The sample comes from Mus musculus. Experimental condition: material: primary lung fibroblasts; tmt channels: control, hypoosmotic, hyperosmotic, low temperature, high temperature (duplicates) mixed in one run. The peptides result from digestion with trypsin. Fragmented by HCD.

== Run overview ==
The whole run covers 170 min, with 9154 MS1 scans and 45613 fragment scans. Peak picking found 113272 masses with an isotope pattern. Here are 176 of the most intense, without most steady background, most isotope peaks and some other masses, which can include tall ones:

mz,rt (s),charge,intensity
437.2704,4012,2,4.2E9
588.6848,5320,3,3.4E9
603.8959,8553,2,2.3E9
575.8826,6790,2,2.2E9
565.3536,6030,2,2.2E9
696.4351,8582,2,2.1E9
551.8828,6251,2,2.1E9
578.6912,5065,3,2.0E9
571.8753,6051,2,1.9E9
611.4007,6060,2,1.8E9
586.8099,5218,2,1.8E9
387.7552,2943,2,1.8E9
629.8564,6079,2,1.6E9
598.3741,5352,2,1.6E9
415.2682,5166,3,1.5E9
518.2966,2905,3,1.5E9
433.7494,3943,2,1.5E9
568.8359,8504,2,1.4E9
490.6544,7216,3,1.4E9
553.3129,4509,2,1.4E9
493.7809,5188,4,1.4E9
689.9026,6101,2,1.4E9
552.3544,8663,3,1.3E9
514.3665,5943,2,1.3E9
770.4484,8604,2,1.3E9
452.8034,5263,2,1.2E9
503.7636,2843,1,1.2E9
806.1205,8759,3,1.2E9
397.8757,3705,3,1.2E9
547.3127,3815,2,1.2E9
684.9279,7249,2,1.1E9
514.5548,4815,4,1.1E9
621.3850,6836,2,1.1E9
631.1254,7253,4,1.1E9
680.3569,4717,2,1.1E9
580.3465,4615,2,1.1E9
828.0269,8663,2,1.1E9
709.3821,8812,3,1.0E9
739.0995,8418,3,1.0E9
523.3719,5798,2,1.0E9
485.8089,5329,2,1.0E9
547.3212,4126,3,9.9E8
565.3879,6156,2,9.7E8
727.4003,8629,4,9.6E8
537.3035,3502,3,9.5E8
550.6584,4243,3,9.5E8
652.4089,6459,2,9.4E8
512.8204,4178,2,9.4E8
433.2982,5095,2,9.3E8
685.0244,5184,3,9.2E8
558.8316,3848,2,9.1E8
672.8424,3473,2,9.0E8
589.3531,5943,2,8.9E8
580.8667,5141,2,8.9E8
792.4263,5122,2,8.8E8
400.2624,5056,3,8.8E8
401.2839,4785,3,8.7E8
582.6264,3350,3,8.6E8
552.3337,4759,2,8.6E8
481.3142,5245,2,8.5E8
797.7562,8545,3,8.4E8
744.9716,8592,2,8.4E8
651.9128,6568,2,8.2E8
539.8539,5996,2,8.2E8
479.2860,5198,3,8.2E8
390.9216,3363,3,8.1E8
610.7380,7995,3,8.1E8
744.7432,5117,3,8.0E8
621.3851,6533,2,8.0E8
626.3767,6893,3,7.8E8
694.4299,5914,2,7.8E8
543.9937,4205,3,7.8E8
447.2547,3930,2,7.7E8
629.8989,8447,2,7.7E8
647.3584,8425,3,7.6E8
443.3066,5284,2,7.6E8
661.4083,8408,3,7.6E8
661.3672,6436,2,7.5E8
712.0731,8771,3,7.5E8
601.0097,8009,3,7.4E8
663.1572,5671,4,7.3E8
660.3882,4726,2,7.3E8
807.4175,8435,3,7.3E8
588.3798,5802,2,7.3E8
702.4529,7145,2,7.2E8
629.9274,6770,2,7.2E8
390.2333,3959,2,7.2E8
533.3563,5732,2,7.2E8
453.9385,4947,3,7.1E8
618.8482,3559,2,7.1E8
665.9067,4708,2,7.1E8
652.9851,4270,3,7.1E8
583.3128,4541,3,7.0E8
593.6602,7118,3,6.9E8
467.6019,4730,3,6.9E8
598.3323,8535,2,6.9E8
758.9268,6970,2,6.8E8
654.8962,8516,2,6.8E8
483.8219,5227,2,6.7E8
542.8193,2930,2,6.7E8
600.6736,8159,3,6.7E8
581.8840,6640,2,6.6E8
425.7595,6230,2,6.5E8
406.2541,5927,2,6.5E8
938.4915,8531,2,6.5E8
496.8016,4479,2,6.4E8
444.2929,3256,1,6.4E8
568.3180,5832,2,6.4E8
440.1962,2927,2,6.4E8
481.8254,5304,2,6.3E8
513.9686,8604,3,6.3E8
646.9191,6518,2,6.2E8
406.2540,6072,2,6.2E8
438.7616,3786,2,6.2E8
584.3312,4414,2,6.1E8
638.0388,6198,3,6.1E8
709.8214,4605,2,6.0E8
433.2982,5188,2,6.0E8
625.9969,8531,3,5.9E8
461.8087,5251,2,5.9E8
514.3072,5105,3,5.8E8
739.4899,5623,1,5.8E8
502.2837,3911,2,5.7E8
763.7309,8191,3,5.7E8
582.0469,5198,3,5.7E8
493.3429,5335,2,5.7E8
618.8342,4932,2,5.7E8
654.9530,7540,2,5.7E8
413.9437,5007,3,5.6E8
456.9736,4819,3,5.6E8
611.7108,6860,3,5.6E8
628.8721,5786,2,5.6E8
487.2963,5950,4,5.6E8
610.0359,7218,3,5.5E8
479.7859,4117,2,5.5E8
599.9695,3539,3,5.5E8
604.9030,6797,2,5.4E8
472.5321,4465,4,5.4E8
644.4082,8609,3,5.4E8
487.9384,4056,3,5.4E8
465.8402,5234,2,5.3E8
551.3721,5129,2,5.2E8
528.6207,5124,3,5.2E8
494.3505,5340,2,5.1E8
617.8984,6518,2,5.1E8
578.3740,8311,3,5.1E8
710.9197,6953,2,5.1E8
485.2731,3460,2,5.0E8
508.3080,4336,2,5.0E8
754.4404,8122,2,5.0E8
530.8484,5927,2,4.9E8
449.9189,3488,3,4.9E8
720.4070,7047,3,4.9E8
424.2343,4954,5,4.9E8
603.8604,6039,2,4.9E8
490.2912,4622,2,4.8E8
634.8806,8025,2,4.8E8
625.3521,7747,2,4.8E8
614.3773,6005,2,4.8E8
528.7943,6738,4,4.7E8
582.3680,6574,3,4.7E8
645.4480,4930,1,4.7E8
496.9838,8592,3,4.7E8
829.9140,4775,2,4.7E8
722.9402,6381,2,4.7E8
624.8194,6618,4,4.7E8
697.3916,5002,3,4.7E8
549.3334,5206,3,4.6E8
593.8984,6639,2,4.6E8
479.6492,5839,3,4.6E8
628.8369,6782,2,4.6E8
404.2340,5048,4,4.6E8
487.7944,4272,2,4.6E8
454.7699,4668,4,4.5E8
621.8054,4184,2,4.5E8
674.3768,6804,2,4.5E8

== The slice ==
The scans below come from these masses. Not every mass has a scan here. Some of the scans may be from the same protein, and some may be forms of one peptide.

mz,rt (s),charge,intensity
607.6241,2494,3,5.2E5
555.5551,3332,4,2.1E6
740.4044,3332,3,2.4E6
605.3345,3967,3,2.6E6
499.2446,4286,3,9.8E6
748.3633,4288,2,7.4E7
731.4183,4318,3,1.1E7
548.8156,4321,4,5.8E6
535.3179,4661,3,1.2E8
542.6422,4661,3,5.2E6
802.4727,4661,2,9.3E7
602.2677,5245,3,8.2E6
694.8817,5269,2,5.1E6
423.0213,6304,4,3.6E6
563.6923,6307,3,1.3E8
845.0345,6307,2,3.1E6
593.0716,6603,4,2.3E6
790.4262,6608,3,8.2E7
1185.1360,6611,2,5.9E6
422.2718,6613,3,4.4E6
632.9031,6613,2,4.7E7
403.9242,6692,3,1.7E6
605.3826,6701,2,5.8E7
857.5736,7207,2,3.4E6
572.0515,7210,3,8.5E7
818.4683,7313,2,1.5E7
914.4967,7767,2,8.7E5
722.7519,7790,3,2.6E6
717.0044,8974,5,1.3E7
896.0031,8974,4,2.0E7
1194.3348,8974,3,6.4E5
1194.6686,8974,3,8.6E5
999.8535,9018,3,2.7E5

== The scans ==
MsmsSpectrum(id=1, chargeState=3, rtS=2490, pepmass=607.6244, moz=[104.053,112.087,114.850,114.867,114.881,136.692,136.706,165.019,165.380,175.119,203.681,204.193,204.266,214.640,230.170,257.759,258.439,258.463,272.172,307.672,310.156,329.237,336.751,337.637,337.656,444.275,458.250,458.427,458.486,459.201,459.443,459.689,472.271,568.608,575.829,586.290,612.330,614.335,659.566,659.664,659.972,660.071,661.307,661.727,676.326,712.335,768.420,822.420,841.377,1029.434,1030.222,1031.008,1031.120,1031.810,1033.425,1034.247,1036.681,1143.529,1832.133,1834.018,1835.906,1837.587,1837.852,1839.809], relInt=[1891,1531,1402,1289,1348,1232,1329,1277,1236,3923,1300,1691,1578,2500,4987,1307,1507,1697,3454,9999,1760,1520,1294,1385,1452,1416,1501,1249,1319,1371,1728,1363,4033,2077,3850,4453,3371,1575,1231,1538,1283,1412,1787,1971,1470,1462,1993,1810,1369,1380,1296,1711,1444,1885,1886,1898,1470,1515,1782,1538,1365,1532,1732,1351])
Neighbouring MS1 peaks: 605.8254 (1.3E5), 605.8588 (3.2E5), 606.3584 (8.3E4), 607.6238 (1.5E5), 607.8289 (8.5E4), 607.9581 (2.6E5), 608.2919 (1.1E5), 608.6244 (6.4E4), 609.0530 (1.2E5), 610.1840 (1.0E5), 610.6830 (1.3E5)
Proposed sequence: [+229.1629]-AGNM[+15.9949]GVGMEDGERPR [strong, 90%]
Source protein: Protein PRRC2A (Prrc2a, Q7TSC1)
Peak annotations:
175.119 → y1
272.172 → y2
214.640 → y3++
614.335 → y5
307.672 → y5++
472.271 → b3
676.326 → b5
712.335 → y6-NH3
841.377 → y7-NH3
1029.434 → y9-NH3
612.330 → b5-CH4SO
768.420 → b7-CH4SO
1143.529 → b10-CH4SO
444.275 → a3
586.290 → precursor-CH4SO+++
104.053 → M immonium
112.087 → R-NH3 immonium
230.170 → intact tag

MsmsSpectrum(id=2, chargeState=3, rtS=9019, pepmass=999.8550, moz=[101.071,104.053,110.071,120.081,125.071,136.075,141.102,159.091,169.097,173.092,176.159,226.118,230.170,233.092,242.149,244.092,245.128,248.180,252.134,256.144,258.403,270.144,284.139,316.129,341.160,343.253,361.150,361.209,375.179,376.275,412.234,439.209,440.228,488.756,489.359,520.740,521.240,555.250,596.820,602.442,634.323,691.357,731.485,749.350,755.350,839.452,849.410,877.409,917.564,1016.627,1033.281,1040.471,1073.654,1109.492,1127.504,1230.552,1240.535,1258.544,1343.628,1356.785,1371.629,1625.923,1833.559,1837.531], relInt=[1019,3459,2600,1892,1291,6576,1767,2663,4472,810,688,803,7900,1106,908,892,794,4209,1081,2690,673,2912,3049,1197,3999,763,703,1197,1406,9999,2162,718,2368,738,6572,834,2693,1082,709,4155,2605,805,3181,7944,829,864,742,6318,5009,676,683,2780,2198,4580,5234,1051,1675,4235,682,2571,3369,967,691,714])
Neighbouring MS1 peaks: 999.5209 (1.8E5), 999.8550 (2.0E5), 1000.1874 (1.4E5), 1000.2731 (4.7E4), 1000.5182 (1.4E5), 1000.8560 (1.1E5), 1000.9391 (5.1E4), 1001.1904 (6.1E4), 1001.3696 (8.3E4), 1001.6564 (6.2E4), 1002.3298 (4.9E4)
Proposed sequence: [+229.1629]-MC[+57.0215]LDQYSMLPATPWGVWEIIK[+229.1629] selected as M+1 [very strong, 99%]
Source protein: Bifunctional methylenetetrahydrofolate dehydrogenase/cyclohydrolase, mitochondrial (Mthfd2, P18155)
Peak annotations:
376.275 → y1
489.359 → y2
602.442 → y3
731.485 → y4
917.564 → y5
1016.627 → y6
1073.654 → y7
1356.785 → y9
1625.923 → y12
361.209 → b1
521.240 → b2
634.323 → b3
749.350 → b4
877.409 → b5
1040.471 → b6
1127.504 → b7
1258.544 → b8
1371.629 → b9
1109.492 → b7-H2O
1240.535 → b8-H2O
849.410 → a5
1230.552 → a8
1343.628 → a9
141.102 → PA-CO internal
169.097 → PA internal
173.092 → AT internal
244.092 → DQ internal
252.134 → PAT-H2O internal
256.144 → PW-CO internal
270.144 → PAT internal
284.139 → PW internal
316.129 → WE internal
341.160 → PWG internal
440.228 → PWGV internal
755.350 → PWGVWE internal
101.071 → Q immonium
104.053 → M immonium
136.075 → Y immonium
159.091 → W immonium
230.170 → intact tag

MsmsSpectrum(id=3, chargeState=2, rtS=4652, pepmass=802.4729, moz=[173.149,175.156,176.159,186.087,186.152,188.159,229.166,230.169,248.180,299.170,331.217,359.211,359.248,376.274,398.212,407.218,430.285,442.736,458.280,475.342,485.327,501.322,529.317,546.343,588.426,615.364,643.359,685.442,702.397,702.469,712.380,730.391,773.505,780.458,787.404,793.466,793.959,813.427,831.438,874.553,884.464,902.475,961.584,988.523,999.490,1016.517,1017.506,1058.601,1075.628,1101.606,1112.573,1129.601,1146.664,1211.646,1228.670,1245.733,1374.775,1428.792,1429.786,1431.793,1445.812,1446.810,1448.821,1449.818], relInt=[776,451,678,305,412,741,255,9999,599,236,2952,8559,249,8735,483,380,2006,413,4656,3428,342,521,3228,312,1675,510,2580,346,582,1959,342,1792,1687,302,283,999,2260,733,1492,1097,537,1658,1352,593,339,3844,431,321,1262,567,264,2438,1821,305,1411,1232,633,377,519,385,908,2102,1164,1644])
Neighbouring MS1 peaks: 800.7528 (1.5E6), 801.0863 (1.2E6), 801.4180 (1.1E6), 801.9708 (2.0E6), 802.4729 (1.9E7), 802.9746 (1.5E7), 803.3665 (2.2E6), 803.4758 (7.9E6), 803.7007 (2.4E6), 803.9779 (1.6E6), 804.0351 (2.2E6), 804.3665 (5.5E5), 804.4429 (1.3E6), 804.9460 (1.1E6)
Proposed sequence: [+229.1629]-EVANSTANLVK[+229.1629] [very strong, 99%]
Source protein: Talin-1 (Tln1, P26039) (or a close relative)
Peak annotations:
376.274 → y1
475.342 → y2
588.426 → y3
702.469 → y4
773.505 → y5
874.553 → y6
961.584 → y7
1075.628 → y8
1146.664 → y9
1245.733 → y10
359.211 → b1
458.280 → b2
529.317 → b3
643.359 → b4
730.391 → b5
831.438 → b6
902.475 → b7
1016.517 → b8
1129.601 → b9
1228.670 → b10
359.248 → y1-NH3
685.442 → y4-NH3
1058.601 → y8-NH3
712.380 → b5-H2O
813.427 → b6-H2O
884.464 → b7-H2O
999.490 → b8-NH3
1112.573 → b9-NH3
1211.646 → b10-NH3
331.217 → a1
430.285 → a2
501.322 → a3
615.364 → a4
702.397 → a5
988.523 → a8
1101.606 → a9
793.466 → precursor-H2O++
793.959 → precursor-NH3++
186.087 → AN internal
299.170 → ANL internal
230.169 → intact tag

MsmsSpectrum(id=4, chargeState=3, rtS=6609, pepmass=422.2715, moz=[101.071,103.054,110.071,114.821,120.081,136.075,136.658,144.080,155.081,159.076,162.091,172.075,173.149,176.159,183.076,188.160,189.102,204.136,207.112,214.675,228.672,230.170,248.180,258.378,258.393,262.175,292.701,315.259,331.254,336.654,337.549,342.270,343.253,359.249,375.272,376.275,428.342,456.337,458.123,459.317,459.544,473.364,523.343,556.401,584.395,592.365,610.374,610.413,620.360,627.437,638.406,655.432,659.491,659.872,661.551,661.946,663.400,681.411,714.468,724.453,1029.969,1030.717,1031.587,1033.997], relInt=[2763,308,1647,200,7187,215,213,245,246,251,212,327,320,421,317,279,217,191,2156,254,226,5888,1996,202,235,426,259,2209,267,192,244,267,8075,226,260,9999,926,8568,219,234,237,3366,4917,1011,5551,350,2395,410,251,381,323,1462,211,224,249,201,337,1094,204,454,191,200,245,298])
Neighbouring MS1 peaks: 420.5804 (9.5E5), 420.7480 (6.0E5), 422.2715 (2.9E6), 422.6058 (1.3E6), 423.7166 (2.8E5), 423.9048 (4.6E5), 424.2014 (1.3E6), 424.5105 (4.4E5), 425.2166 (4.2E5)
Proposed sequence: [+229.1629]-LLQASFK[+229.1629] [very strong, 99%]
Source protein: Microtubule-associated protein RP/EB family member 2 (Mapre2, Q8R001)
Peak annotations:
376.275 → y1
523.343 → y2
262.175 → y2++
610.374 → y3
681.411 → y4
343.253 → b1
456.337 → b2
584.395 → b3
655.432 → b4
359.249 → y1-NH3
592.365 → y3-H2O
663.400 → y4-H2O
638.406 → b4-NH3
724.453 → b5-H2O
315.259 → a1
428.342 → a2
556.401 → a3
627.437 → a4
159.076 → AS internal
101.071 → Q immonium
120.081 → F immonium
230.170 → intact tag

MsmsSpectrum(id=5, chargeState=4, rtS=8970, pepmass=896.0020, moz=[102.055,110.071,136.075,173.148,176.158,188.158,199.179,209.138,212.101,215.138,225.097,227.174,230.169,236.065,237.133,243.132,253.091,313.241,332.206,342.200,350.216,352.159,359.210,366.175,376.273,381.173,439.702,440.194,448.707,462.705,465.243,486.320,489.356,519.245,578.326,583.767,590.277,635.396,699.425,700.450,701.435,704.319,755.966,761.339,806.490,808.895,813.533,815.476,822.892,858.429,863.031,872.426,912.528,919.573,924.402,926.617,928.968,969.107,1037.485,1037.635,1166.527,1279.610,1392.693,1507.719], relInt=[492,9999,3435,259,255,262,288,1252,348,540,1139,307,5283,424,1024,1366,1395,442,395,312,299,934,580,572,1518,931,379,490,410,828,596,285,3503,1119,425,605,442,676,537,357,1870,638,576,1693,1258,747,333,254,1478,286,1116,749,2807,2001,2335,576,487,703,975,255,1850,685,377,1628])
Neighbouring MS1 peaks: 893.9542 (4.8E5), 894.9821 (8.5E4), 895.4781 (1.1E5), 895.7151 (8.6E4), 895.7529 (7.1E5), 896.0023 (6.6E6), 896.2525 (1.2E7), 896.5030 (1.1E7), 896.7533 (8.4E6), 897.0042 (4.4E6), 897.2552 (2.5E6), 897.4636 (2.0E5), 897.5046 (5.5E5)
Proposed sequence: [+229.1629]-EC[+57.0215]ANGYLELLDHVLLTLQK[+229.1629]PNPDLK[+229.1629] [very strong, 99%]
Source protein: Talin-1 (Tln1, P26039)
Peak annotations:
376.273 → y1
489.356 → y2
701.435 → y4
815.476 → y5
912.528 → y6
635.396 → y7++
699.425 → y8++
755.966 → y9++
806.490 → y10++
863.031 → y11++
919.573 → y12++
969.107 → y13++
1037.635 → y14++
359.210 → b1
519.245 → b2
590.277 → b3
704.319 → b4
761.339 → b5
924.402 → b6
1037.485 → b7
1166.527 → b8
1279.610 → b9
1392.693 → b10
1507.719 → b11
822.892 → b12++
872.426 → b13++
928.968 → b14++
199.179 → LL-CO internal
209.138 → HV-CO internal
212.101 → PN internal
215.138 → LT internal
225.097 → DH-CO internal
227.174 → LL internal
237.133 → HV internal
243.132 → LE internal
253.091 → DH internal
342.200 → LLD internal
350.216 → HVL internal
352.159 → DHV internal
366.175 → LDH internal
465.243 → LDHV internal
486.320 → QK[+229.1629] internal
700.450 → TLQK[+229.1629] internal
102.055 → E immonium
110.071 → H immonium
136.075 → Y immonium
230.169 → intact tag

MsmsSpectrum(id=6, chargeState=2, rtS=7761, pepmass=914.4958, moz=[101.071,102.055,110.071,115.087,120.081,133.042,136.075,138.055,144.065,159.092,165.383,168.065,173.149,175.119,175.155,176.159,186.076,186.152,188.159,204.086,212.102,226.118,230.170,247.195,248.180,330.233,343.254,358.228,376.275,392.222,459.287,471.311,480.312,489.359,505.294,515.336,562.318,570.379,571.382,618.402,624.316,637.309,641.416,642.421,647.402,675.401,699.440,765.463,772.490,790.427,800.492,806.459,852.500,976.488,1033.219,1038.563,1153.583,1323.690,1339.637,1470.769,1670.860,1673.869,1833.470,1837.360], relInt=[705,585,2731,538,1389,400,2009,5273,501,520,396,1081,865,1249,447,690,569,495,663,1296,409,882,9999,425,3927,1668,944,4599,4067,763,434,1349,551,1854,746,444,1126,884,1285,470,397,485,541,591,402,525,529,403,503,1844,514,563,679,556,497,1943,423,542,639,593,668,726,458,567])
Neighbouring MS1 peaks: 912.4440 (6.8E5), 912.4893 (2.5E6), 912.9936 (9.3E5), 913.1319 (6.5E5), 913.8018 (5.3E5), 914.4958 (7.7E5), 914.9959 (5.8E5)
Proposed sequence: [+229.1629]-QFGIDGESFELK[+229.1629] [very strong, 99%]
Source protein: RNA 3'-terminal phosphate cyclase-like protein (Rcl1, Q9JJT0)
Peak annotations:
376.275 → y1
489.359 → y2
618.402 → y3
765.463 → y4
852.500 → y5
1038.563 → y7
1153.583 → y8
1323.690 → y10
1470.769 → y11
358.228 → b1
505.294 → b2
562.318 → b3
675.401 → b4
790.427 → b5
976.488 → b7
1339.637 → b10
330.233 → a1
647.402 → a4
101.071 → Q immonium
102.055 → E immonium
120.081 → F immonium
230.170 → intact tag

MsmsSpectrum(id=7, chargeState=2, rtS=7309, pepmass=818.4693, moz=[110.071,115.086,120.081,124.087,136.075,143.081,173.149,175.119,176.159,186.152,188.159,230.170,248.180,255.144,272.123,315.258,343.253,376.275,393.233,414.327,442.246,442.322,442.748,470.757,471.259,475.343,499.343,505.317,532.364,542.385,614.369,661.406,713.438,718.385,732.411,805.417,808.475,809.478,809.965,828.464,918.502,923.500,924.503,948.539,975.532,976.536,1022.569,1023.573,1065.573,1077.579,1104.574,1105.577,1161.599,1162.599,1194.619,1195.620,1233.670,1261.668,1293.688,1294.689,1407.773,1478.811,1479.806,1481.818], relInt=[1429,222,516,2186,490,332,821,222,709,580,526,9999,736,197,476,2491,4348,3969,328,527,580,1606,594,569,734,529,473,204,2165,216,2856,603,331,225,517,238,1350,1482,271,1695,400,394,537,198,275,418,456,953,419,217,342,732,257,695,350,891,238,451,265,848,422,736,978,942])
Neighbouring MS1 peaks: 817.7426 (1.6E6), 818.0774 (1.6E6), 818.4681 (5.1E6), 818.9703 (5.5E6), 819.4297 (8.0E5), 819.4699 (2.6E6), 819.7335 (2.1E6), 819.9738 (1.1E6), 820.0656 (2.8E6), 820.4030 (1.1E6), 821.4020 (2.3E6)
Proposed sequence: [+229.1629]-LVGDVDFEGVK[+229.1629] [very strong, 99%]
Source protein: Bifunctional methylenetetrahydrofolate dehydrogenase/cyclohydrolase, mitochondrial (Mthfd2, P18155)
Peak annotations:
376.275 → y1
475.343 → y2
532.364 → y3
661.406 → y4
808.475 → y5
923.500 → y6
1022.569 → y7
1194.619 → y9
1293.688 → y10
343.253 → b1
442.322 → b2
499.343 → b3
614.369 → b4
713.438 → b5
828.464 → b6
975.532 → b7
1104.574 → b8
1161.599 → b9
315.258 → a1
414.327 → a2
272.123 → VGD internal
120.081 → F immonium
230.170 → intact tag

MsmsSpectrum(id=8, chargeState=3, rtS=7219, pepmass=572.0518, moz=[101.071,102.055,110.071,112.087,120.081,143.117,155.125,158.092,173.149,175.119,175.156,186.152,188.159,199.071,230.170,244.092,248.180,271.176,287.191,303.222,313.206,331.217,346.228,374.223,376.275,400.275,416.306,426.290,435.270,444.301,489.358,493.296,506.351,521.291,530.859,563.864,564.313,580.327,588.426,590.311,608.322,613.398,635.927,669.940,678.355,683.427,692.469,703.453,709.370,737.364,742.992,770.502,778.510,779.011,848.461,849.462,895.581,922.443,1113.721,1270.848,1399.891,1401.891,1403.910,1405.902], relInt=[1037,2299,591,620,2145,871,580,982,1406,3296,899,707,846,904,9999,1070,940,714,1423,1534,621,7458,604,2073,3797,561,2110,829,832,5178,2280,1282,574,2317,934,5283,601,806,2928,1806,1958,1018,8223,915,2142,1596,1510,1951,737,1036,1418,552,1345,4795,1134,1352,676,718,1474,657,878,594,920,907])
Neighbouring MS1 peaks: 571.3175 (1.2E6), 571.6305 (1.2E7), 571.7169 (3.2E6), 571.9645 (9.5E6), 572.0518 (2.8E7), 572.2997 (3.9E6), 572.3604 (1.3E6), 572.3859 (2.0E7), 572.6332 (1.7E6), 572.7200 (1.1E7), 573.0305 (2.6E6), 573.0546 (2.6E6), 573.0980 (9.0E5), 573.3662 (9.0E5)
Proposed sequence: [+229.1629]-TIPLK[+229.1629]DVLK[+229.1629] [very strong, 99%]
Source protein: Pleckstrin homology domain-containing family A member 2 (Plekha2, Q9ERS5)
Peak annotations:
376.275 → y1
489.358 → y2
588.426 → y3
703.453 → y4
530.859 → y5++
1270.848 → y7
635.927 → y7++
692.469 → y8++
331.217 → b1
444.301 → b2
506.351 → b5++
563.864 → b6++
613.398 → b7++
669.940 → b8++
426.290 → b2-H2O
303.222 → a1
416.306 → a2
683.427 → PLK[+229.1629]D internal
895.581 → PLK[+229.1629]DVL internal
230.170 → intact tag
Probable second peptide in the scan: [+229.1629]-GSFSEQGINEFLR, 3+, precursor 571.63. Ions: y1 175.119, b2 374.223, y3 435.270, b3 521.291, y4 564.313, b4 608.322, y5 678.355, b5 737.364, y7 848.461, b7 922.443

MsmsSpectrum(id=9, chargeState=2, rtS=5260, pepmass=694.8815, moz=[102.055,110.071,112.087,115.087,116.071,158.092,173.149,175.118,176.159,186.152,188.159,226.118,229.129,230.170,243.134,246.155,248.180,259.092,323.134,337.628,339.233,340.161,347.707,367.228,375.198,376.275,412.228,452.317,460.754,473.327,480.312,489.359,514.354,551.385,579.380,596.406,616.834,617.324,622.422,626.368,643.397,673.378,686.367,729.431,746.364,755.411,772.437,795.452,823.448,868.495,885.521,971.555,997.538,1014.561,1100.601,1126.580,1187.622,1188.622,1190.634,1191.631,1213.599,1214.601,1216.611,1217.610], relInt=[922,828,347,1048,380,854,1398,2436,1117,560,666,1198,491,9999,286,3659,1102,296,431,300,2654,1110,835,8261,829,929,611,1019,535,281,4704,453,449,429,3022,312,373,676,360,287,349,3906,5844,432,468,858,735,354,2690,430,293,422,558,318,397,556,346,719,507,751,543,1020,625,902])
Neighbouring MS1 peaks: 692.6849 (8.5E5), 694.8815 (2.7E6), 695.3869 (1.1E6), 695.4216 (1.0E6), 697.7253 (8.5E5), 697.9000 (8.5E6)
Proposed sequence: [+229.1629]-KERELEEAR [moderate, 70%]
Source protein: Talin-1 (Tln1, P26039), if the peptide is right
Peak annotations:
175.118 → y1
246.155 → y2
375.198 → y3
617.324 → y5
746.364 → y6
643.397 → b3
772.437 → b4
885.521 → b5
1014.561 → b6
158.092 → y1-NH3
229.129 → y2-NH3
755.411 → b4-NH3
868.495 → b5-NH3
997.538 → b6-NH3
1126.580 → b7-NH3
686.367 → precursor-NH3++
102.055 → E immonium
112.087 → R-NH3 immonium
230.170 → intact tag

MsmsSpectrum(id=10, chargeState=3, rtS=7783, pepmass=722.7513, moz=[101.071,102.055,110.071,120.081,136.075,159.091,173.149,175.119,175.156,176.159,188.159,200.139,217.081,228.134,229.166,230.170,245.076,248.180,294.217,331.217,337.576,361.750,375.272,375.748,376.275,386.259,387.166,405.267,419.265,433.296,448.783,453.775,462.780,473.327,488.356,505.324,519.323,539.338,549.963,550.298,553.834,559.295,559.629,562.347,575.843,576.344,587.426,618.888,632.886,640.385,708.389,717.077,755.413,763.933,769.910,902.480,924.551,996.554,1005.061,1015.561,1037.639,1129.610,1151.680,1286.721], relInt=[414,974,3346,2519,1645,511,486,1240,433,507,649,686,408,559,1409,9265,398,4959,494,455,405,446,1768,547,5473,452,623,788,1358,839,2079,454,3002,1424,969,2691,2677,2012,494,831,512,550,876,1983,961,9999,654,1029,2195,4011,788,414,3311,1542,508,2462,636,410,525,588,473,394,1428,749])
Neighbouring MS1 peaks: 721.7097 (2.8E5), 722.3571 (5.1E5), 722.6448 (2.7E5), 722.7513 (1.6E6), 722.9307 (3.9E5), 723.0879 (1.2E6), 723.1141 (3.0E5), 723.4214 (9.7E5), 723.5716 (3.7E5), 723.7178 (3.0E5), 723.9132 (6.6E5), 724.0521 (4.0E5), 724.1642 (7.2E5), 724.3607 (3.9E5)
Proposed sequence: [+229.1629]-K[+229.1629]YSSLNLFDTYK[+229.1629] [very strong, 99%]
Source protein: Protein PRRC2A (Prrc2a, Q7TSC1)
Peak annotations:
376.275 → y1
539.338 → y2
640.385 → y3
755.413 → y4
902.480 → y5
1015.561 → y6
1129.610 → y7
587.426 → b1
294.217 → b1++
375.748 → b2++
419.265 → b3++
924.551 → b4
462.780 → b4++
1037.639 → b5
519.323 → b5++
1151.680 → b6
576.344 → b6++
632.886 → b7++
763.933 → b9++
453.775 → b4-H2O++
717.077 → precursor-NH3+++
200.139 → LN-CO internal
217.081 → DT internal
228.134 → LN internal
120.081 → F immonium
136.075 → Y immonium
230.170 → intact tag

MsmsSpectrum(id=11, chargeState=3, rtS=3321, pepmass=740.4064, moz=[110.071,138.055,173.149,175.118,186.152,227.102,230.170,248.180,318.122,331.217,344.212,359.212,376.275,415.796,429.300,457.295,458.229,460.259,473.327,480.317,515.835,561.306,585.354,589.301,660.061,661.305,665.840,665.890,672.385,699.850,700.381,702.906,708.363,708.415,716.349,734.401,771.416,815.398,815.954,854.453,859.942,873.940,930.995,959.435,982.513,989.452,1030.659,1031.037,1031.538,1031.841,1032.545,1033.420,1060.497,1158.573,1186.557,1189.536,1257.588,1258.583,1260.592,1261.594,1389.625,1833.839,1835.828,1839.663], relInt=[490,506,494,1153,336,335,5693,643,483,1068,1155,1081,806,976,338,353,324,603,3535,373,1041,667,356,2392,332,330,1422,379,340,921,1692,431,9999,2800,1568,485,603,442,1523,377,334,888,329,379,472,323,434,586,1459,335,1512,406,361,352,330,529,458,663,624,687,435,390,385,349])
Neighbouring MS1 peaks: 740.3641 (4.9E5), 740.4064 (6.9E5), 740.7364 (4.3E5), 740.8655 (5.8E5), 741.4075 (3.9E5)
Proposed sequence: [+229.1629]-ETEPESSAEAEK[+229.1629]PK[+229.1629] [very strong, 99%]
Source protein: CCAAT/enhancer-binding protein zeta (Cebpz, P53569)
Peak annotations:
376.275 → y1
473.327 → y2
415.796 → y3++
480.317 → y4++
1030.659 → y5
515.835 → y5++
702.906 → y9++
815.954 → y11++
930.995 → y13++
359.212 → b1
460.259 → b2
589.301 → b3
815.398 → b5
989.452 → b7
1060.497 → b8
1189.536 → b9
1389.625 → b11
873.940 → b12++
331.217 → a1
561.306 → a3
734.401 → precursor-H2O+++
230.170 → intact tag

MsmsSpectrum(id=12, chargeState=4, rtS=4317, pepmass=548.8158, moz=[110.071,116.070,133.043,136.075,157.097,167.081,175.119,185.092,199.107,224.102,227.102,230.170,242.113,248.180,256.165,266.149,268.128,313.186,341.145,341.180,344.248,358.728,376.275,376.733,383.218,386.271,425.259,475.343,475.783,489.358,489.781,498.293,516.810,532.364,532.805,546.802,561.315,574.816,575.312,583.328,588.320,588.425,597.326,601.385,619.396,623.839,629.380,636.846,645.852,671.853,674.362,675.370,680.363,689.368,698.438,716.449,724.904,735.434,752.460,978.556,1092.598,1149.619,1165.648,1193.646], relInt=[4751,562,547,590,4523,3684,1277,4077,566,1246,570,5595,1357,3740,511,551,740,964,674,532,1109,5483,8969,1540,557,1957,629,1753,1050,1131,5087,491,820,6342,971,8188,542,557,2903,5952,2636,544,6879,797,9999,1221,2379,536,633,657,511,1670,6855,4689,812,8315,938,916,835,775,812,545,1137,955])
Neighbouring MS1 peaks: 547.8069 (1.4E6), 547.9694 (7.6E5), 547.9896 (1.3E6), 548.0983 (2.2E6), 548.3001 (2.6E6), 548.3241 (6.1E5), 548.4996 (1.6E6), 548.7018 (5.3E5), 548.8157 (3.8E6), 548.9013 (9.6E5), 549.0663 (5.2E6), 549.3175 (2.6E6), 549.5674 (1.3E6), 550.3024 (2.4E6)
Proposed sequence: [+229.1629]-RPPTAPENTPSVPSGVK[+229.1629] [very strong, 99%]
Source protein: Protein PRRC2A (Prrc2a, Q7TSC1)
Peak annotations:
376.275 → y1
475.343 → y2
532.364 → y3
619.396 → y4
716.449 → y5
358.728 → y5++
386.271 → b1
752.460 → b5
376.733 → b5++
425.259 → b6++
978.556 → b7
489.781 → b7++
1092.598 → b8
546.802 → b8++
1193.646 → b9
597.326 → b9++
645.852 → b10++
689.368 → b11++
601.385 → y4-H2O
698.438 → y5-H2O
735.434 → b5-NH3
588.320 → b9-H2O++
636.846 → b10-H2O++
680.363 → b11-H2O++
1165.648 → a9
157.097 → GV internal
167.081 → PS-H2O internal
185.092 → PS internal
199.107 → PT internal
224.102 → PSG-H2O internal
227.102 → PE internal
242.113 → PSG internal
341.145 → PEN internal
341.180 → VPSG internal
230.170 → intact tag

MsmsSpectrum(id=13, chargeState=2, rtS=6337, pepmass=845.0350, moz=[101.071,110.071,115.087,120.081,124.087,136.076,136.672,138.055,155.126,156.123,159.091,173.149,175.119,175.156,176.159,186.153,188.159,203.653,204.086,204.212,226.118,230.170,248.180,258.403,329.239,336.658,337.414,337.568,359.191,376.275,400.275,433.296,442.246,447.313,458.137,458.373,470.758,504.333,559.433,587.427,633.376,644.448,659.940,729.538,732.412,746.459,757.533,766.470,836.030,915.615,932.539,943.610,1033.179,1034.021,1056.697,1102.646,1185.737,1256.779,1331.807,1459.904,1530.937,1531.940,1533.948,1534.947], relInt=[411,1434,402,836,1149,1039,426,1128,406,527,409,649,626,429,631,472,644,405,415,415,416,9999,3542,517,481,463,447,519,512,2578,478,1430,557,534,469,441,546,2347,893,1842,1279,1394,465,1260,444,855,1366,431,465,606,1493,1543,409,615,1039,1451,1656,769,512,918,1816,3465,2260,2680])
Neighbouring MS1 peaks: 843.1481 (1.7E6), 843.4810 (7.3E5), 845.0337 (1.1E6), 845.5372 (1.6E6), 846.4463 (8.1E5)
Proposed sequence: [+229.1629]-K[+229.1629]GIWLEAGK[+229.1629] [very strong, 99%]
Source protein: Talin-1 (Tln1, P26039)
Peak annotations:
376.275 → y1
433.296 → y2
504.333 → y3
633.376 → y4
746.459 → y5
932.539 → y6
1102.646 → y8
587.427 → b1
644.448 → b2
757.533 → b3
943.610 → b4
1056.697 → b5
1185.737 → b6
1256.779 → b7
559.433 → a1
729.538 → a3
915.615 → a4
836.030 → precursor-H2O++
159.091 → W immonium
230.170 → intact tag

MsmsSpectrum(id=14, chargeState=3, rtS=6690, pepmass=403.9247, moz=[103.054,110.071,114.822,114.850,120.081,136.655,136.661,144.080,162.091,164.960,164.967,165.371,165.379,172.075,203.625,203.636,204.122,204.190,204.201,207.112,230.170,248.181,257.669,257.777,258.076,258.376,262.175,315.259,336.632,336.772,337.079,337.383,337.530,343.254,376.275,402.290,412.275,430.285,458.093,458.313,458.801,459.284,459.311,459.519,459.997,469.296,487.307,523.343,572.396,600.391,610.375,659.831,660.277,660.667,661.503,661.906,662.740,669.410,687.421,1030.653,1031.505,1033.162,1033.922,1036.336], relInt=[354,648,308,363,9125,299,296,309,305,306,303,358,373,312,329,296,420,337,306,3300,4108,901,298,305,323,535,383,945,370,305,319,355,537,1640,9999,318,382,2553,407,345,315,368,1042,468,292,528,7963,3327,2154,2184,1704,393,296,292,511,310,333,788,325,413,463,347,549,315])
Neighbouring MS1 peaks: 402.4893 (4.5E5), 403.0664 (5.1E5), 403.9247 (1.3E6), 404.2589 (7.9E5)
Proposed sequence: [+229.1629]-LSGLSFK[+229.1629] [very strong, 99%]
Source protein: MARCKS-related protein (Marcksl1, P28667)
Peak annotations:
376.275 → y1
523.343 → y2
262.175 → y2++
610.375 → y3
343.254 → b1
430.285 → b2
487.307 → b3
600.391 → b4
687.421 → b5
412.275 → b2-H2O
469.296 → b3-H2O
669.410 → b5-H2O
315.259 → a1
402.290 → a2
459.311 → a3
572.396 → a4
120.081 → F immonium
230.170 → intact tag

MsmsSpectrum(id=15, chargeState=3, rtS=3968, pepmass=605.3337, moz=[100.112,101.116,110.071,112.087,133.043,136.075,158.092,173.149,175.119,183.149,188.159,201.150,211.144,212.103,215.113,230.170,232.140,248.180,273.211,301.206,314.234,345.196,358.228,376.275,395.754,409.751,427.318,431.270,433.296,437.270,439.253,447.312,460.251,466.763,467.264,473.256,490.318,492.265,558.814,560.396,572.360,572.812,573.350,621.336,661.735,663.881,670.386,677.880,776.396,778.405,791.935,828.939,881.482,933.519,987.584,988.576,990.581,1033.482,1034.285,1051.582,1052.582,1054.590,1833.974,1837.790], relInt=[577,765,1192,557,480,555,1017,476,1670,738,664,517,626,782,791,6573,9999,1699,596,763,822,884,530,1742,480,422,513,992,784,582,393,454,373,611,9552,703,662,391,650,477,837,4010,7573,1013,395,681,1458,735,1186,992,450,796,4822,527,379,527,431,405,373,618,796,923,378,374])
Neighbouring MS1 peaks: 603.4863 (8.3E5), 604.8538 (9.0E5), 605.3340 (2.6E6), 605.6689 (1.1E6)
Proposed sequence: [+229.1629]-AC[+57.0215]K[+229.1629]DPNPIIDGR [strong, 90%]
Source protein: RNA-binding protein 38 (Rbm38, Q62176) (or a close relative)
Peak annotations:
175.119 → y1
232.140 → y2
460.251 → y4
670.386 → y6
881.482 → y8
301.206 → b1
409.751 → b3++
933.519 → b4
467.264 → b4++
572.812 → b6++
621.336 → b7++
677.880 → b8++
791.935 → b10++
158.092 → y1-NH3
215.113 → y2-NH3
273.211 → a1
183.149 → PI-CO internal
211.144 → PI internal
212.103 → PN internal
439.253 → PIID internal
112.087 → R-NH3 immonium
133.043 → C(cam) immonium
230.170 → intact tag

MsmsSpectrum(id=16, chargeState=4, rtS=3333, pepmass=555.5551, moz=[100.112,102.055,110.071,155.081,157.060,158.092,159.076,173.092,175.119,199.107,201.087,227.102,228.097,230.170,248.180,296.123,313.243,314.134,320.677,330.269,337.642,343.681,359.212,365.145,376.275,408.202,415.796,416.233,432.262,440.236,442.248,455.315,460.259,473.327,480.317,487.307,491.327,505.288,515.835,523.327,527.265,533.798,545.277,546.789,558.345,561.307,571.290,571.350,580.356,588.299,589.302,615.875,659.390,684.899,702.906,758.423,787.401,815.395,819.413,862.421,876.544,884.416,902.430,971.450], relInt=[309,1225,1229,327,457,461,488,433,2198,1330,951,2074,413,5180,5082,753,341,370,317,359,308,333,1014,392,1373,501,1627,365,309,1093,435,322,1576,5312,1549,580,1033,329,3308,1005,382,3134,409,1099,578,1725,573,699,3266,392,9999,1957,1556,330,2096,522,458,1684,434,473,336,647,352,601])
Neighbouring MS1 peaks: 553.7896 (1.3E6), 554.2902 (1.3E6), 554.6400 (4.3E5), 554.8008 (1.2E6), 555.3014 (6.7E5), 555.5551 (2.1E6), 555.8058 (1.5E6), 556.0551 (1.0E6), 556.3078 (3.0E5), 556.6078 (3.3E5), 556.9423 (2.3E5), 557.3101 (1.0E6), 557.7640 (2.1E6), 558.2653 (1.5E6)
Same neutral mass as scan 11, in a different charge state and at about the same time. The peaks in common include that scan's b3, b5, y1, y2, y3++, y4++, y5++ and y9++.
Proposed sequence: [+229.1629]-ETEPESSAEAEK[+229.1629]PK[+229.1629] [very strong, 99%]
Source protein: CCAAT/enhancer-binding protein zeta (Cebpz, P53569)
Peak annotations:
376.275 → y1
473.327 → y2
415.796 → y3++
480.317 → y4++
515.835 → y5++
580.356 → y6++
615.875 → y7++
659.390 → y8++
702.906 → y9++
359.212 → b1
460.259 → b2
589.302 → b3
815.395 → b5
902.430 → b6
455.315 → y2-H2O
571.350 → y6-H2O++
758.423 → y10-H2O++
442.248 → b2-H2O
571.290 → b3-H2O
884.416 → b6-H2O
971.450 → b7-H2O
432.262 → a2
561.307 → a3
787.401 → a5
159.076 → SA internal
173.092 → AE-CO internal
199.107 → EP-CO internal
201.087 → AE internal
227.102 → EP internal
296.123 → PES-H2O internal
314.134 → PES internal
487.307 → EK[+229.1629] internal
558.345 → AEK[+229.1629] internal
102.055 → E immonium
230.170 → intact tag

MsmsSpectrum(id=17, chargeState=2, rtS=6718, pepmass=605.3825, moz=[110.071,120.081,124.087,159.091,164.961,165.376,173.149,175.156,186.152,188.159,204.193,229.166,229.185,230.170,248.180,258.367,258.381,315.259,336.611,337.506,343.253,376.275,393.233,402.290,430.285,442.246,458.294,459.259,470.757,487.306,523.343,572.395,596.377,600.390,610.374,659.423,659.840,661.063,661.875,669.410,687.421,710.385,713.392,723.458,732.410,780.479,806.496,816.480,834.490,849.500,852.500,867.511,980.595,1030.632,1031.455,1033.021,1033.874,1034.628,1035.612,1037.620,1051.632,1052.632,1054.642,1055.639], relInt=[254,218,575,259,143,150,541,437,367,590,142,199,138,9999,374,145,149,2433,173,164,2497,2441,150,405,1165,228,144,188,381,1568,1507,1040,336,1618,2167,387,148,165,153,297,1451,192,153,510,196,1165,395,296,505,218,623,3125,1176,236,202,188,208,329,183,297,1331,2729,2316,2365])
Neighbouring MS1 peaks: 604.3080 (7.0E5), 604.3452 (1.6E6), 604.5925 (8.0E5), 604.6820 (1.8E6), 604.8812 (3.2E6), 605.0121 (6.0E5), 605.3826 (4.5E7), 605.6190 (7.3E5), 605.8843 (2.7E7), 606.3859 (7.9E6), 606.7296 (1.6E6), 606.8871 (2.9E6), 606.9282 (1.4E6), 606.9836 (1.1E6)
Same neutral mass as scan 14, in a different charge state and at about the same time. The peaks in common include that scan's b1, b2, b3, b4, b5, y1, y2 and y3.
Proposed sequence: [+229.1629]-LSGLSFK[+229.1629] [very strong, 99%]
Source protein: MARCKS-related protein (Marcksl1, P28667)
Peak annotations:
376.275 → y1
523.343 → y2
610.374 → y3
723.458 → y4
780.479 → y5
867.511 → y6
343.253 → b1
430.285 → b2
487.306 → b3
600.390 → b4
687.421 → b5
834.490 → b6
849.500 → y6-H2O
669.410 → b5-H2O
816.480 → b6-H2O
315.259 → a1
402.290 → a2
572.395 → a4
659.423 → a5
806.496 → a6
596.377 → precursor-H2O++
120.081 → F immonium
230.170 → intact tag

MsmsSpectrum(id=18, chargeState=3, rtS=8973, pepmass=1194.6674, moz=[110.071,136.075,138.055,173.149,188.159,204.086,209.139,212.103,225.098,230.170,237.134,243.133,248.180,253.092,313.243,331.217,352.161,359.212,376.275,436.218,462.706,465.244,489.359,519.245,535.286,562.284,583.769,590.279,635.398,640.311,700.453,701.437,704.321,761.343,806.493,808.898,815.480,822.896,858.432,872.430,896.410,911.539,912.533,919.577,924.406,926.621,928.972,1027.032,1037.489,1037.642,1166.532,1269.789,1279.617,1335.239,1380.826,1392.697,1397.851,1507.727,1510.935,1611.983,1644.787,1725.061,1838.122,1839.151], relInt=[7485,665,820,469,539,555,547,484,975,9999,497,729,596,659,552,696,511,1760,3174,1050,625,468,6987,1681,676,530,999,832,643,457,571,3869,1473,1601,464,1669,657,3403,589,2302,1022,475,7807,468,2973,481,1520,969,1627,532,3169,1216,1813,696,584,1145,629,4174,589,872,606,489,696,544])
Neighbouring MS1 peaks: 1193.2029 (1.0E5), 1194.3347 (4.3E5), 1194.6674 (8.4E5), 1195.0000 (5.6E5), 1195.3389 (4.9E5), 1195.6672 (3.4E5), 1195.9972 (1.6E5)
Proposed sequence: [+229.1629]-EC[+57.0215]ANGYLELLDHVLLTLQK[+229.1629]PNPDLK[+229.1629] selected as M+1 [very strong, 99%]
Source protein: Talin-1 (Tln1, P26039)
Peak annotations:
376.275 → y1
489.359 → y2
701.437 → y4
815.480 → y5
912.533 → y6
1269.789 → y7
635.398 → y7++
1397.851 → y8
1510.935 → y9
1611.983 → y10
806.493 → y10++
1725.061 → y11
919.577 → y12++
1037.642 → y14++
359.212 → b1
519.245 → b2
590.279 → b3
704.321 → b4
761.343 → b5
924.406 → b6
1037.489 → b7
1166.532 → b8
1279.617 → b9
1392.697 → b10
1507.727 → b11
1644.787 → b12
822.896 → b12++
872.430 → b13++
928.972 → b14++
1335.239 → b19++
1380.826 → y8-NH3
1027.032 → b16-H2O++
331.217 → a1
562.284 → a3
896.410 → a6
209.139 → HV-CO internal
212.103 → PN internal
225.098 → DH-CO internal
237.134 → HV internal
243.133 → LE internal
253.092 → DH internal
352.161 → DHV internal
465.244 → LDHV internal
700.453 → TLQK[+229.1629] internal
110.071 → H immonium
136.075 → Y immonium
230.170 → intact tag

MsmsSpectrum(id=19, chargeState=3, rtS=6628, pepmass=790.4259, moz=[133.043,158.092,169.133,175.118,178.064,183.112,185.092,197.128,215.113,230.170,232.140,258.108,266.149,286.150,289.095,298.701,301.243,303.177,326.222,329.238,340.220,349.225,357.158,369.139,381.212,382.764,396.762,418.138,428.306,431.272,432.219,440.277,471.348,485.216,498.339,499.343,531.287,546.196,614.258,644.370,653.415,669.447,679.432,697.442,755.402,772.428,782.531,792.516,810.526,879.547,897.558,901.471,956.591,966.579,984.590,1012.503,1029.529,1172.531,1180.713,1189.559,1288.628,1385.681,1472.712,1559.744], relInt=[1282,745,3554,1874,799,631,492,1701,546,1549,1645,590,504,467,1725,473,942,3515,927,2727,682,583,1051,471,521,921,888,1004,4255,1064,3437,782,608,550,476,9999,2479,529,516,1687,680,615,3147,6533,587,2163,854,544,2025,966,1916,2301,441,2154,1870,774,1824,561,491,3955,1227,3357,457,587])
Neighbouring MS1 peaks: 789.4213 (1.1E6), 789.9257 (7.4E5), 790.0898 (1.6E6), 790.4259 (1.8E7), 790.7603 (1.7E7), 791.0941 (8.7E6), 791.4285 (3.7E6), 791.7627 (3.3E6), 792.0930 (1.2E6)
Proposed sequence: [+229.1629]-VVAPTISSPVC[+57.0215]QEQLVEAGR [very strong, 99%]
Source protein: Talin-1 (Tln1, P26039)
Peak annotations:
175.118 → y1
232.140 → y2
303.177 → y3
432.219 → y4
531.287 → y5
266.149 → y5++
644.370 → y6
772.428 → y7
901.471 → y8
1029.529 → y9
1189.559 → y10
1288.628 → y11
1385.681 → y12
1472.712 → y13
1559.744 → y14
329.238 → b1
428.306 → b2
499.343 → b3
697.442 → b5
810.526 → b6
897.558 → b7
984.590 → b8
1180.713 → b10
158.092 → y1-NH3
215.113 → y2-NH3
286.150 → y3-NH3
755.402 → y7-NH3
1012.503 → y9-NH3
1172.531 → y10-NH3
679.432 → b5-H2O
792.516 → b6-H2O
879.547 → b7-H2O
966.579 → b8-H2O
301.243 → a1
471.348 → a3
669.447 → a5
782.531 → a6
956.591 → a8
169.133 → PV-CO internal
185.092 → SP internal
197.128 → PV internal
258.108 → QE internal
289.095 → C[+57.0215]Q internal
357.158 → PVC[+57.0215] internal
418.138 → C[+57.0215]QE internal
485.216 → PVC[+57.0215]Q internal
546.196 → C[+57.0215]QEQ internal
614.258 → PVC[+57.0215]QE internal
133.043 → C(cam) immonium
230.170 → intact tag

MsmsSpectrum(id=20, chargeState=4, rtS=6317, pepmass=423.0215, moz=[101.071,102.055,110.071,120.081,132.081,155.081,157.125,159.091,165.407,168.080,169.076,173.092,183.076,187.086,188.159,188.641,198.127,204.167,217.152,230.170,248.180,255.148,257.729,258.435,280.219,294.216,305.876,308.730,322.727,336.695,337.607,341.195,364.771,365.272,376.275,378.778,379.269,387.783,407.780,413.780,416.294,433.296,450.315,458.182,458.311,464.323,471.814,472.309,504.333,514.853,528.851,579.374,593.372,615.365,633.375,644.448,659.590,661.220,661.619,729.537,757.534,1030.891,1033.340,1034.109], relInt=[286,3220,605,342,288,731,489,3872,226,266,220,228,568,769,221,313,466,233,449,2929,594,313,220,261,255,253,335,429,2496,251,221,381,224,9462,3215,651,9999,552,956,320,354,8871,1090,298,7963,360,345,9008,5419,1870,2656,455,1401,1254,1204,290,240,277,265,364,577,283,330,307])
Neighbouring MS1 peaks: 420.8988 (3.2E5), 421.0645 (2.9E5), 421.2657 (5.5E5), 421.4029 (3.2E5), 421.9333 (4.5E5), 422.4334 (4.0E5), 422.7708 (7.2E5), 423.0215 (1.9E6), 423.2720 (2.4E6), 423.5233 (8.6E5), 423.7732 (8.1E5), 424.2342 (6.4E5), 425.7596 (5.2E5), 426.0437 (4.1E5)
Same neutral mass as scan 13, in a different charge state and at about the same time. Shared peaks include that scan's b2, b3, y1, y2, y3 and y4.
Proposed sequence: [+229.1629]-K[+229.1629]GIWLEAGK[+229.1629] [very strong, 99%]
Source protein: Talin-1 (Tln1, P26039)
Peak annotations:
376.275 → y1
188.641 → y1++
433.296 → y2
217.152 → y2++
504.333 → y3
633.375 → y4
294.216 → b1++
644.448 → b2
322.727 → b2++
757.534 → b3
379.269 → b3++
472.309 → b4++
528.851 → b5++
593.372 → b6++
615.365 → y4-H2O
729.537 → a3
102.055 → E immonium
159.091 → W immonium
230.170 → intact tag

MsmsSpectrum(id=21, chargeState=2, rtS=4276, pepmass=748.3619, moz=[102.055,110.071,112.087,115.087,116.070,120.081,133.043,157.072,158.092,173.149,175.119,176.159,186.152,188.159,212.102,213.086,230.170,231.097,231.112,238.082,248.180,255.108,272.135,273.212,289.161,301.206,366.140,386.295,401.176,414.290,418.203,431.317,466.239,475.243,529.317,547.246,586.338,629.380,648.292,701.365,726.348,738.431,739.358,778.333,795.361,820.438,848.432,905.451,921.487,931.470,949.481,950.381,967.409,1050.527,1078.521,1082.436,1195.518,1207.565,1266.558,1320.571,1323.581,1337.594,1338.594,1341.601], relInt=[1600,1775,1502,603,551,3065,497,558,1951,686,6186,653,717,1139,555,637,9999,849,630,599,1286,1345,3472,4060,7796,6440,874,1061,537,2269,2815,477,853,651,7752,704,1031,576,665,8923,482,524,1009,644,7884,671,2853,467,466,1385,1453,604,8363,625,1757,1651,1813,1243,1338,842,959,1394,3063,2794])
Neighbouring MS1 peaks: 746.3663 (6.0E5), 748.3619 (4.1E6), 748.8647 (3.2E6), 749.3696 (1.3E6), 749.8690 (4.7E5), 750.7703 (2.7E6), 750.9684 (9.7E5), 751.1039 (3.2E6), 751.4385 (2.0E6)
Proposed sequence: [+229.1629]-ALDGDFTEENR [very strong, 99%]
Source protein: Talin-1 (Tln1, P26039)
Peak annotations:
175.119 → y1
289.161 → y2
418.203 → y3
547.246 → y4
648.292 → y5
795.361 → y6
967.409 → y8
1082.436 → y9
1195.518 → y10
301.206 → b1
414.290 → b2
529.317 → b3
586.338 → b4
701.365 → b5
848.432 → b6
949.481 → b7
1078.521 → b8
1207.565 → b9
158.092 → y1-NH3
272.135 → y2-NH3
401.176 → y3-NH3
778.333 → y6-NH3
950.381 → y8-NH3
931.470 → b7-H2O
273.212 → a1
386.295 → a2
820.438 → a6
921.487 → a7
1050.527 → a8
739.358 → precursor-H2O++
213.086 → TE-H2O internal
231.097 → TE internal
102.055 → E immonium
112.087 → R-NH3 immonium
120.081 → F immonium
230.170 → intact tag

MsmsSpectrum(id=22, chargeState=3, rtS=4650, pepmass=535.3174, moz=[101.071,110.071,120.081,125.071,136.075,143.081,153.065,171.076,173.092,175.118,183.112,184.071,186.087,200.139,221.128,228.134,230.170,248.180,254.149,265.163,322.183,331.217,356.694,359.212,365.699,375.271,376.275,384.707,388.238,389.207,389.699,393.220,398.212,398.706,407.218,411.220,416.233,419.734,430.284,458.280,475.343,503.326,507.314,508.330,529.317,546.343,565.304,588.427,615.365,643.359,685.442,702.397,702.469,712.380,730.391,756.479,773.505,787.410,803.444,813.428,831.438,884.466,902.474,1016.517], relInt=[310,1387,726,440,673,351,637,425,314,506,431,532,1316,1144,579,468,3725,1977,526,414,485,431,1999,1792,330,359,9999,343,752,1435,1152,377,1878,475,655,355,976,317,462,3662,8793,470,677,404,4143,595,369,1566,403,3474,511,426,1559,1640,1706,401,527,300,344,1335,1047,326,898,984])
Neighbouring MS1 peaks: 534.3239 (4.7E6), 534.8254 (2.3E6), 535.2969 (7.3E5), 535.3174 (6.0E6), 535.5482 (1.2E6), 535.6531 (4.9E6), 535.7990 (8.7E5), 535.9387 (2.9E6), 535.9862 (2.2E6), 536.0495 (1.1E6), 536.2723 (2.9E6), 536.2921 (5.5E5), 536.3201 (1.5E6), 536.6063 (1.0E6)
Same neutral mass as scan 3, at another charge and at about the same time. Shared peaks include scan 3's b6, b7, b8, y1, y2, y3, y4 and y5.
Proposed sequence: [+229.1629]-EVANSTANLVK[+229.1629] [very strong, 99%]
Source protein: Talin-1 (Tln1, P26039) (or a close relative)
Peak annotations:
376.275 → y1
475.343 → y2
588.427 → y3
702.469 → y4
773.505 → y5
359.212 → b1
458.280 → b2
529.317 → b3
643.359 → b4
730.391 → b5
831.438 → b6
902.474 → b7
1016.517 → b8
685.442 → y4-NH3
756.479 → y5-NH3
712.380 → b5-H2O
813.428 → b6-H2O
884.466 → b7-H2O
331.217 → a1
430.284 → a2
615.365 → a4
702.397 → a5
803.444 → a6
173.092 → TA internal
186.087 → AN internal
200.139 → NL-CO internal
228.134 → NL internal
230.170 → intact tag

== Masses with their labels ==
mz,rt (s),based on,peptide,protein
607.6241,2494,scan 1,[+229.1629]-AGNM[+15.9949]GVGMEDGERPR,Prrc2a
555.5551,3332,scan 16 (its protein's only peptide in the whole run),[+229.1629]-ETEPESSAEAEK[+229.1629]PK[+229.1629],Cebpz (rests on one peptide)
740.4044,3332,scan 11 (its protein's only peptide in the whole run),[+229.1629]-ETEPESSAEAEK[+229.1629]PK[+229.1629],Cebpz (rests on one peptide)
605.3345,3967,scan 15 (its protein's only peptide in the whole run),[+229.1629]-AC[+57.0215]K[+229.1629]DPNPIIDGR,Rbm38 (or a close relative) (rests on one peptide)
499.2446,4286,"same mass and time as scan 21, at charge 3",[+229.1629]-ALDGDFTEENR,Tln1
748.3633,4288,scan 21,[+229.1629]-ALDGDFTEENR,Tln1
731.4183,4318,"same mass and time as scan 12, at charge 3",[+229.1629]-RPPTAPENTPSVPSGVK[+229.1629],Prrc2a
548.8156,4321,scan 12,[+229.1629]-RPPTAPENTPSVPSGVK[+229.1629],Prrc2a
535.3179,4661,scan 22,[+229.1629]-EVANSTANLVK[+229.1629],Tln1 (or a close relative)
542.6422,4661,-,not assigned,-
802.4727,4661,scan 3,[+229.1629]-EVANSTANLVK[+229.1629],Tln1 (or a close relative)
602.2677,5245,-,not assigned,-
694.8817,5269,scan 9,[+229.1629]-KERELEEAR (uncertain),"Tln1, if the peptide is right"
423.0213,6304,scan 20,[+229.1629]-K[+229.1629]GIWLEAGK[+229.1629],Tln1
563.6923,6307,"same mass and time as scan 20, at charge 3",[+229.1629]-K[+229.1629]GIWLEAGK[+229.1629],Tln1
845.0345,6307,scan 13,[+229.1629]-K[+229.1629]GIWLEAGK[+229.1629],Tln1
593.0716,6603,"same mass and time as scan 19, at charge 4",[+229.1629]-VVAPTISSPVC[+57.0215]QEQLVEAGR,Tln1
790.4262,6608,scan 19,[+229.1629]-VVAPTISSPVC[+57.0215]QEQLVEAGR,Tln1
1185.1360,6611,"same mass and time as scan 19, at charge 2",[+229.1629]-VVAPTISSPVC[+57.0215]QEQLVEAGR,Tln1
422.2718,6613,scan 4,[+229.1629]-LLQASFK[+229.1629],Mapre2
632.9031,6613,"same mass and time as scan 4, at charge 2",[+229.1629]-LLQASFK[+229.1629],Mapre2
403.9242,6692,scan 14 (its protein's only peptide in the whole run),[+229.1629]-LSGLSFK[+229.1629],Marcksl1 (rests on one peptide)
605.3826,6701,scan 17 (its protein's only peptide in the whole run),[+229.1629]-LSGLSFK[+229.1629],Marcksl1 (rests on one peptide)
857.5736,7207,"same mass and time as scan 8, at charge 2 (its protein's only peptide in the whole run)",[+229.1629]-TIPLK[+229.1629]DVLK[+229.1629],Plekha2 (rests on one peptide)
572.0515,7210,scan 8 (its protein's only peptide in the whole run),[+229.1629]-TIPLK[+229.1629]DVLK[+229.1629],Plekha2 (rests on one peptide)
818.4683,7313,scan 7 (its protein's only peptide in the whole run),[+229.1629]-LVGDVDFEGVK[+229.1629],Mthfd2 (rests on one peptide)
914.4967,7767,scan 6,[+229.1629]-QFGIDGESFELK[+229.1629],Rcl1
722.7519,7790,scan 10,[+229.1629]-K[+229.1629]YSSLNLFDTYK[+229.1629],Prrc2a
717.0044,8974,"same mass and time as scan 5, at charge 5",[+229.1629]-EC[+57.0215]ANGYLELLDHVLLTLQK[+229.1629]PNPDLK[+229.1629],Tln1
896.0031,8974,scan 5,[+229.1629]-EC[+57.0215]ANGYLELLDHVLLTLQK[+229.1629]PNPDLK[+229.1629],Tln1
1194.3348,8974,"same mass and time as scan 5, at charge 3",[+229.1629]-EC[+57.0215]ANGYLELLDHVLLTLQK[+229.1629]PNPDLK[+229.1629],Tln1
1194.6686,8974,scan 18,[+229.1629]-EC[+57.0215]ANGYLELLDHVLLTLQK[+229.1629]PNPDLK[+229.1629] selected as M+1,Tln1
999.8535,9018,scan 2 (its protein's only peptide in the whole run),[+229.1629]-MC[+57.0215]LDQYSMLPATPWGVWEIIK[+229.1629] selected as M+1,Mthfd2 (rests on one peptide)

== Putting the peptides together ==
- Scans 1, 10 and 12: 3 peptides of Protein PRRC2A (Prrc2a, Q7TSC1). These scans cover residues 16-27, 124-140 and 1222-1236 of its 2158 residues.
- Scans 2 and 7: 2 peptides of Bifunctional methylenetetrahydrofolate dehydrogenase/cyclohydrolase, mitochondrial (Mthfd2, P18155). These scans cover residues 165-185 and 289-299 of its 350 residues.
- Scans 3, 5, 13, 18, 19, 20, 21 and 22: 5 peptides of Talin-1 (Tln1, P26039). These scans cover residues 58-66, 722-741, 1531-1541, 1545-1555 and 2242-2266 of its 2541 residues. 1 of the peptides could also come from a close relative. Scan 9 may belong here too.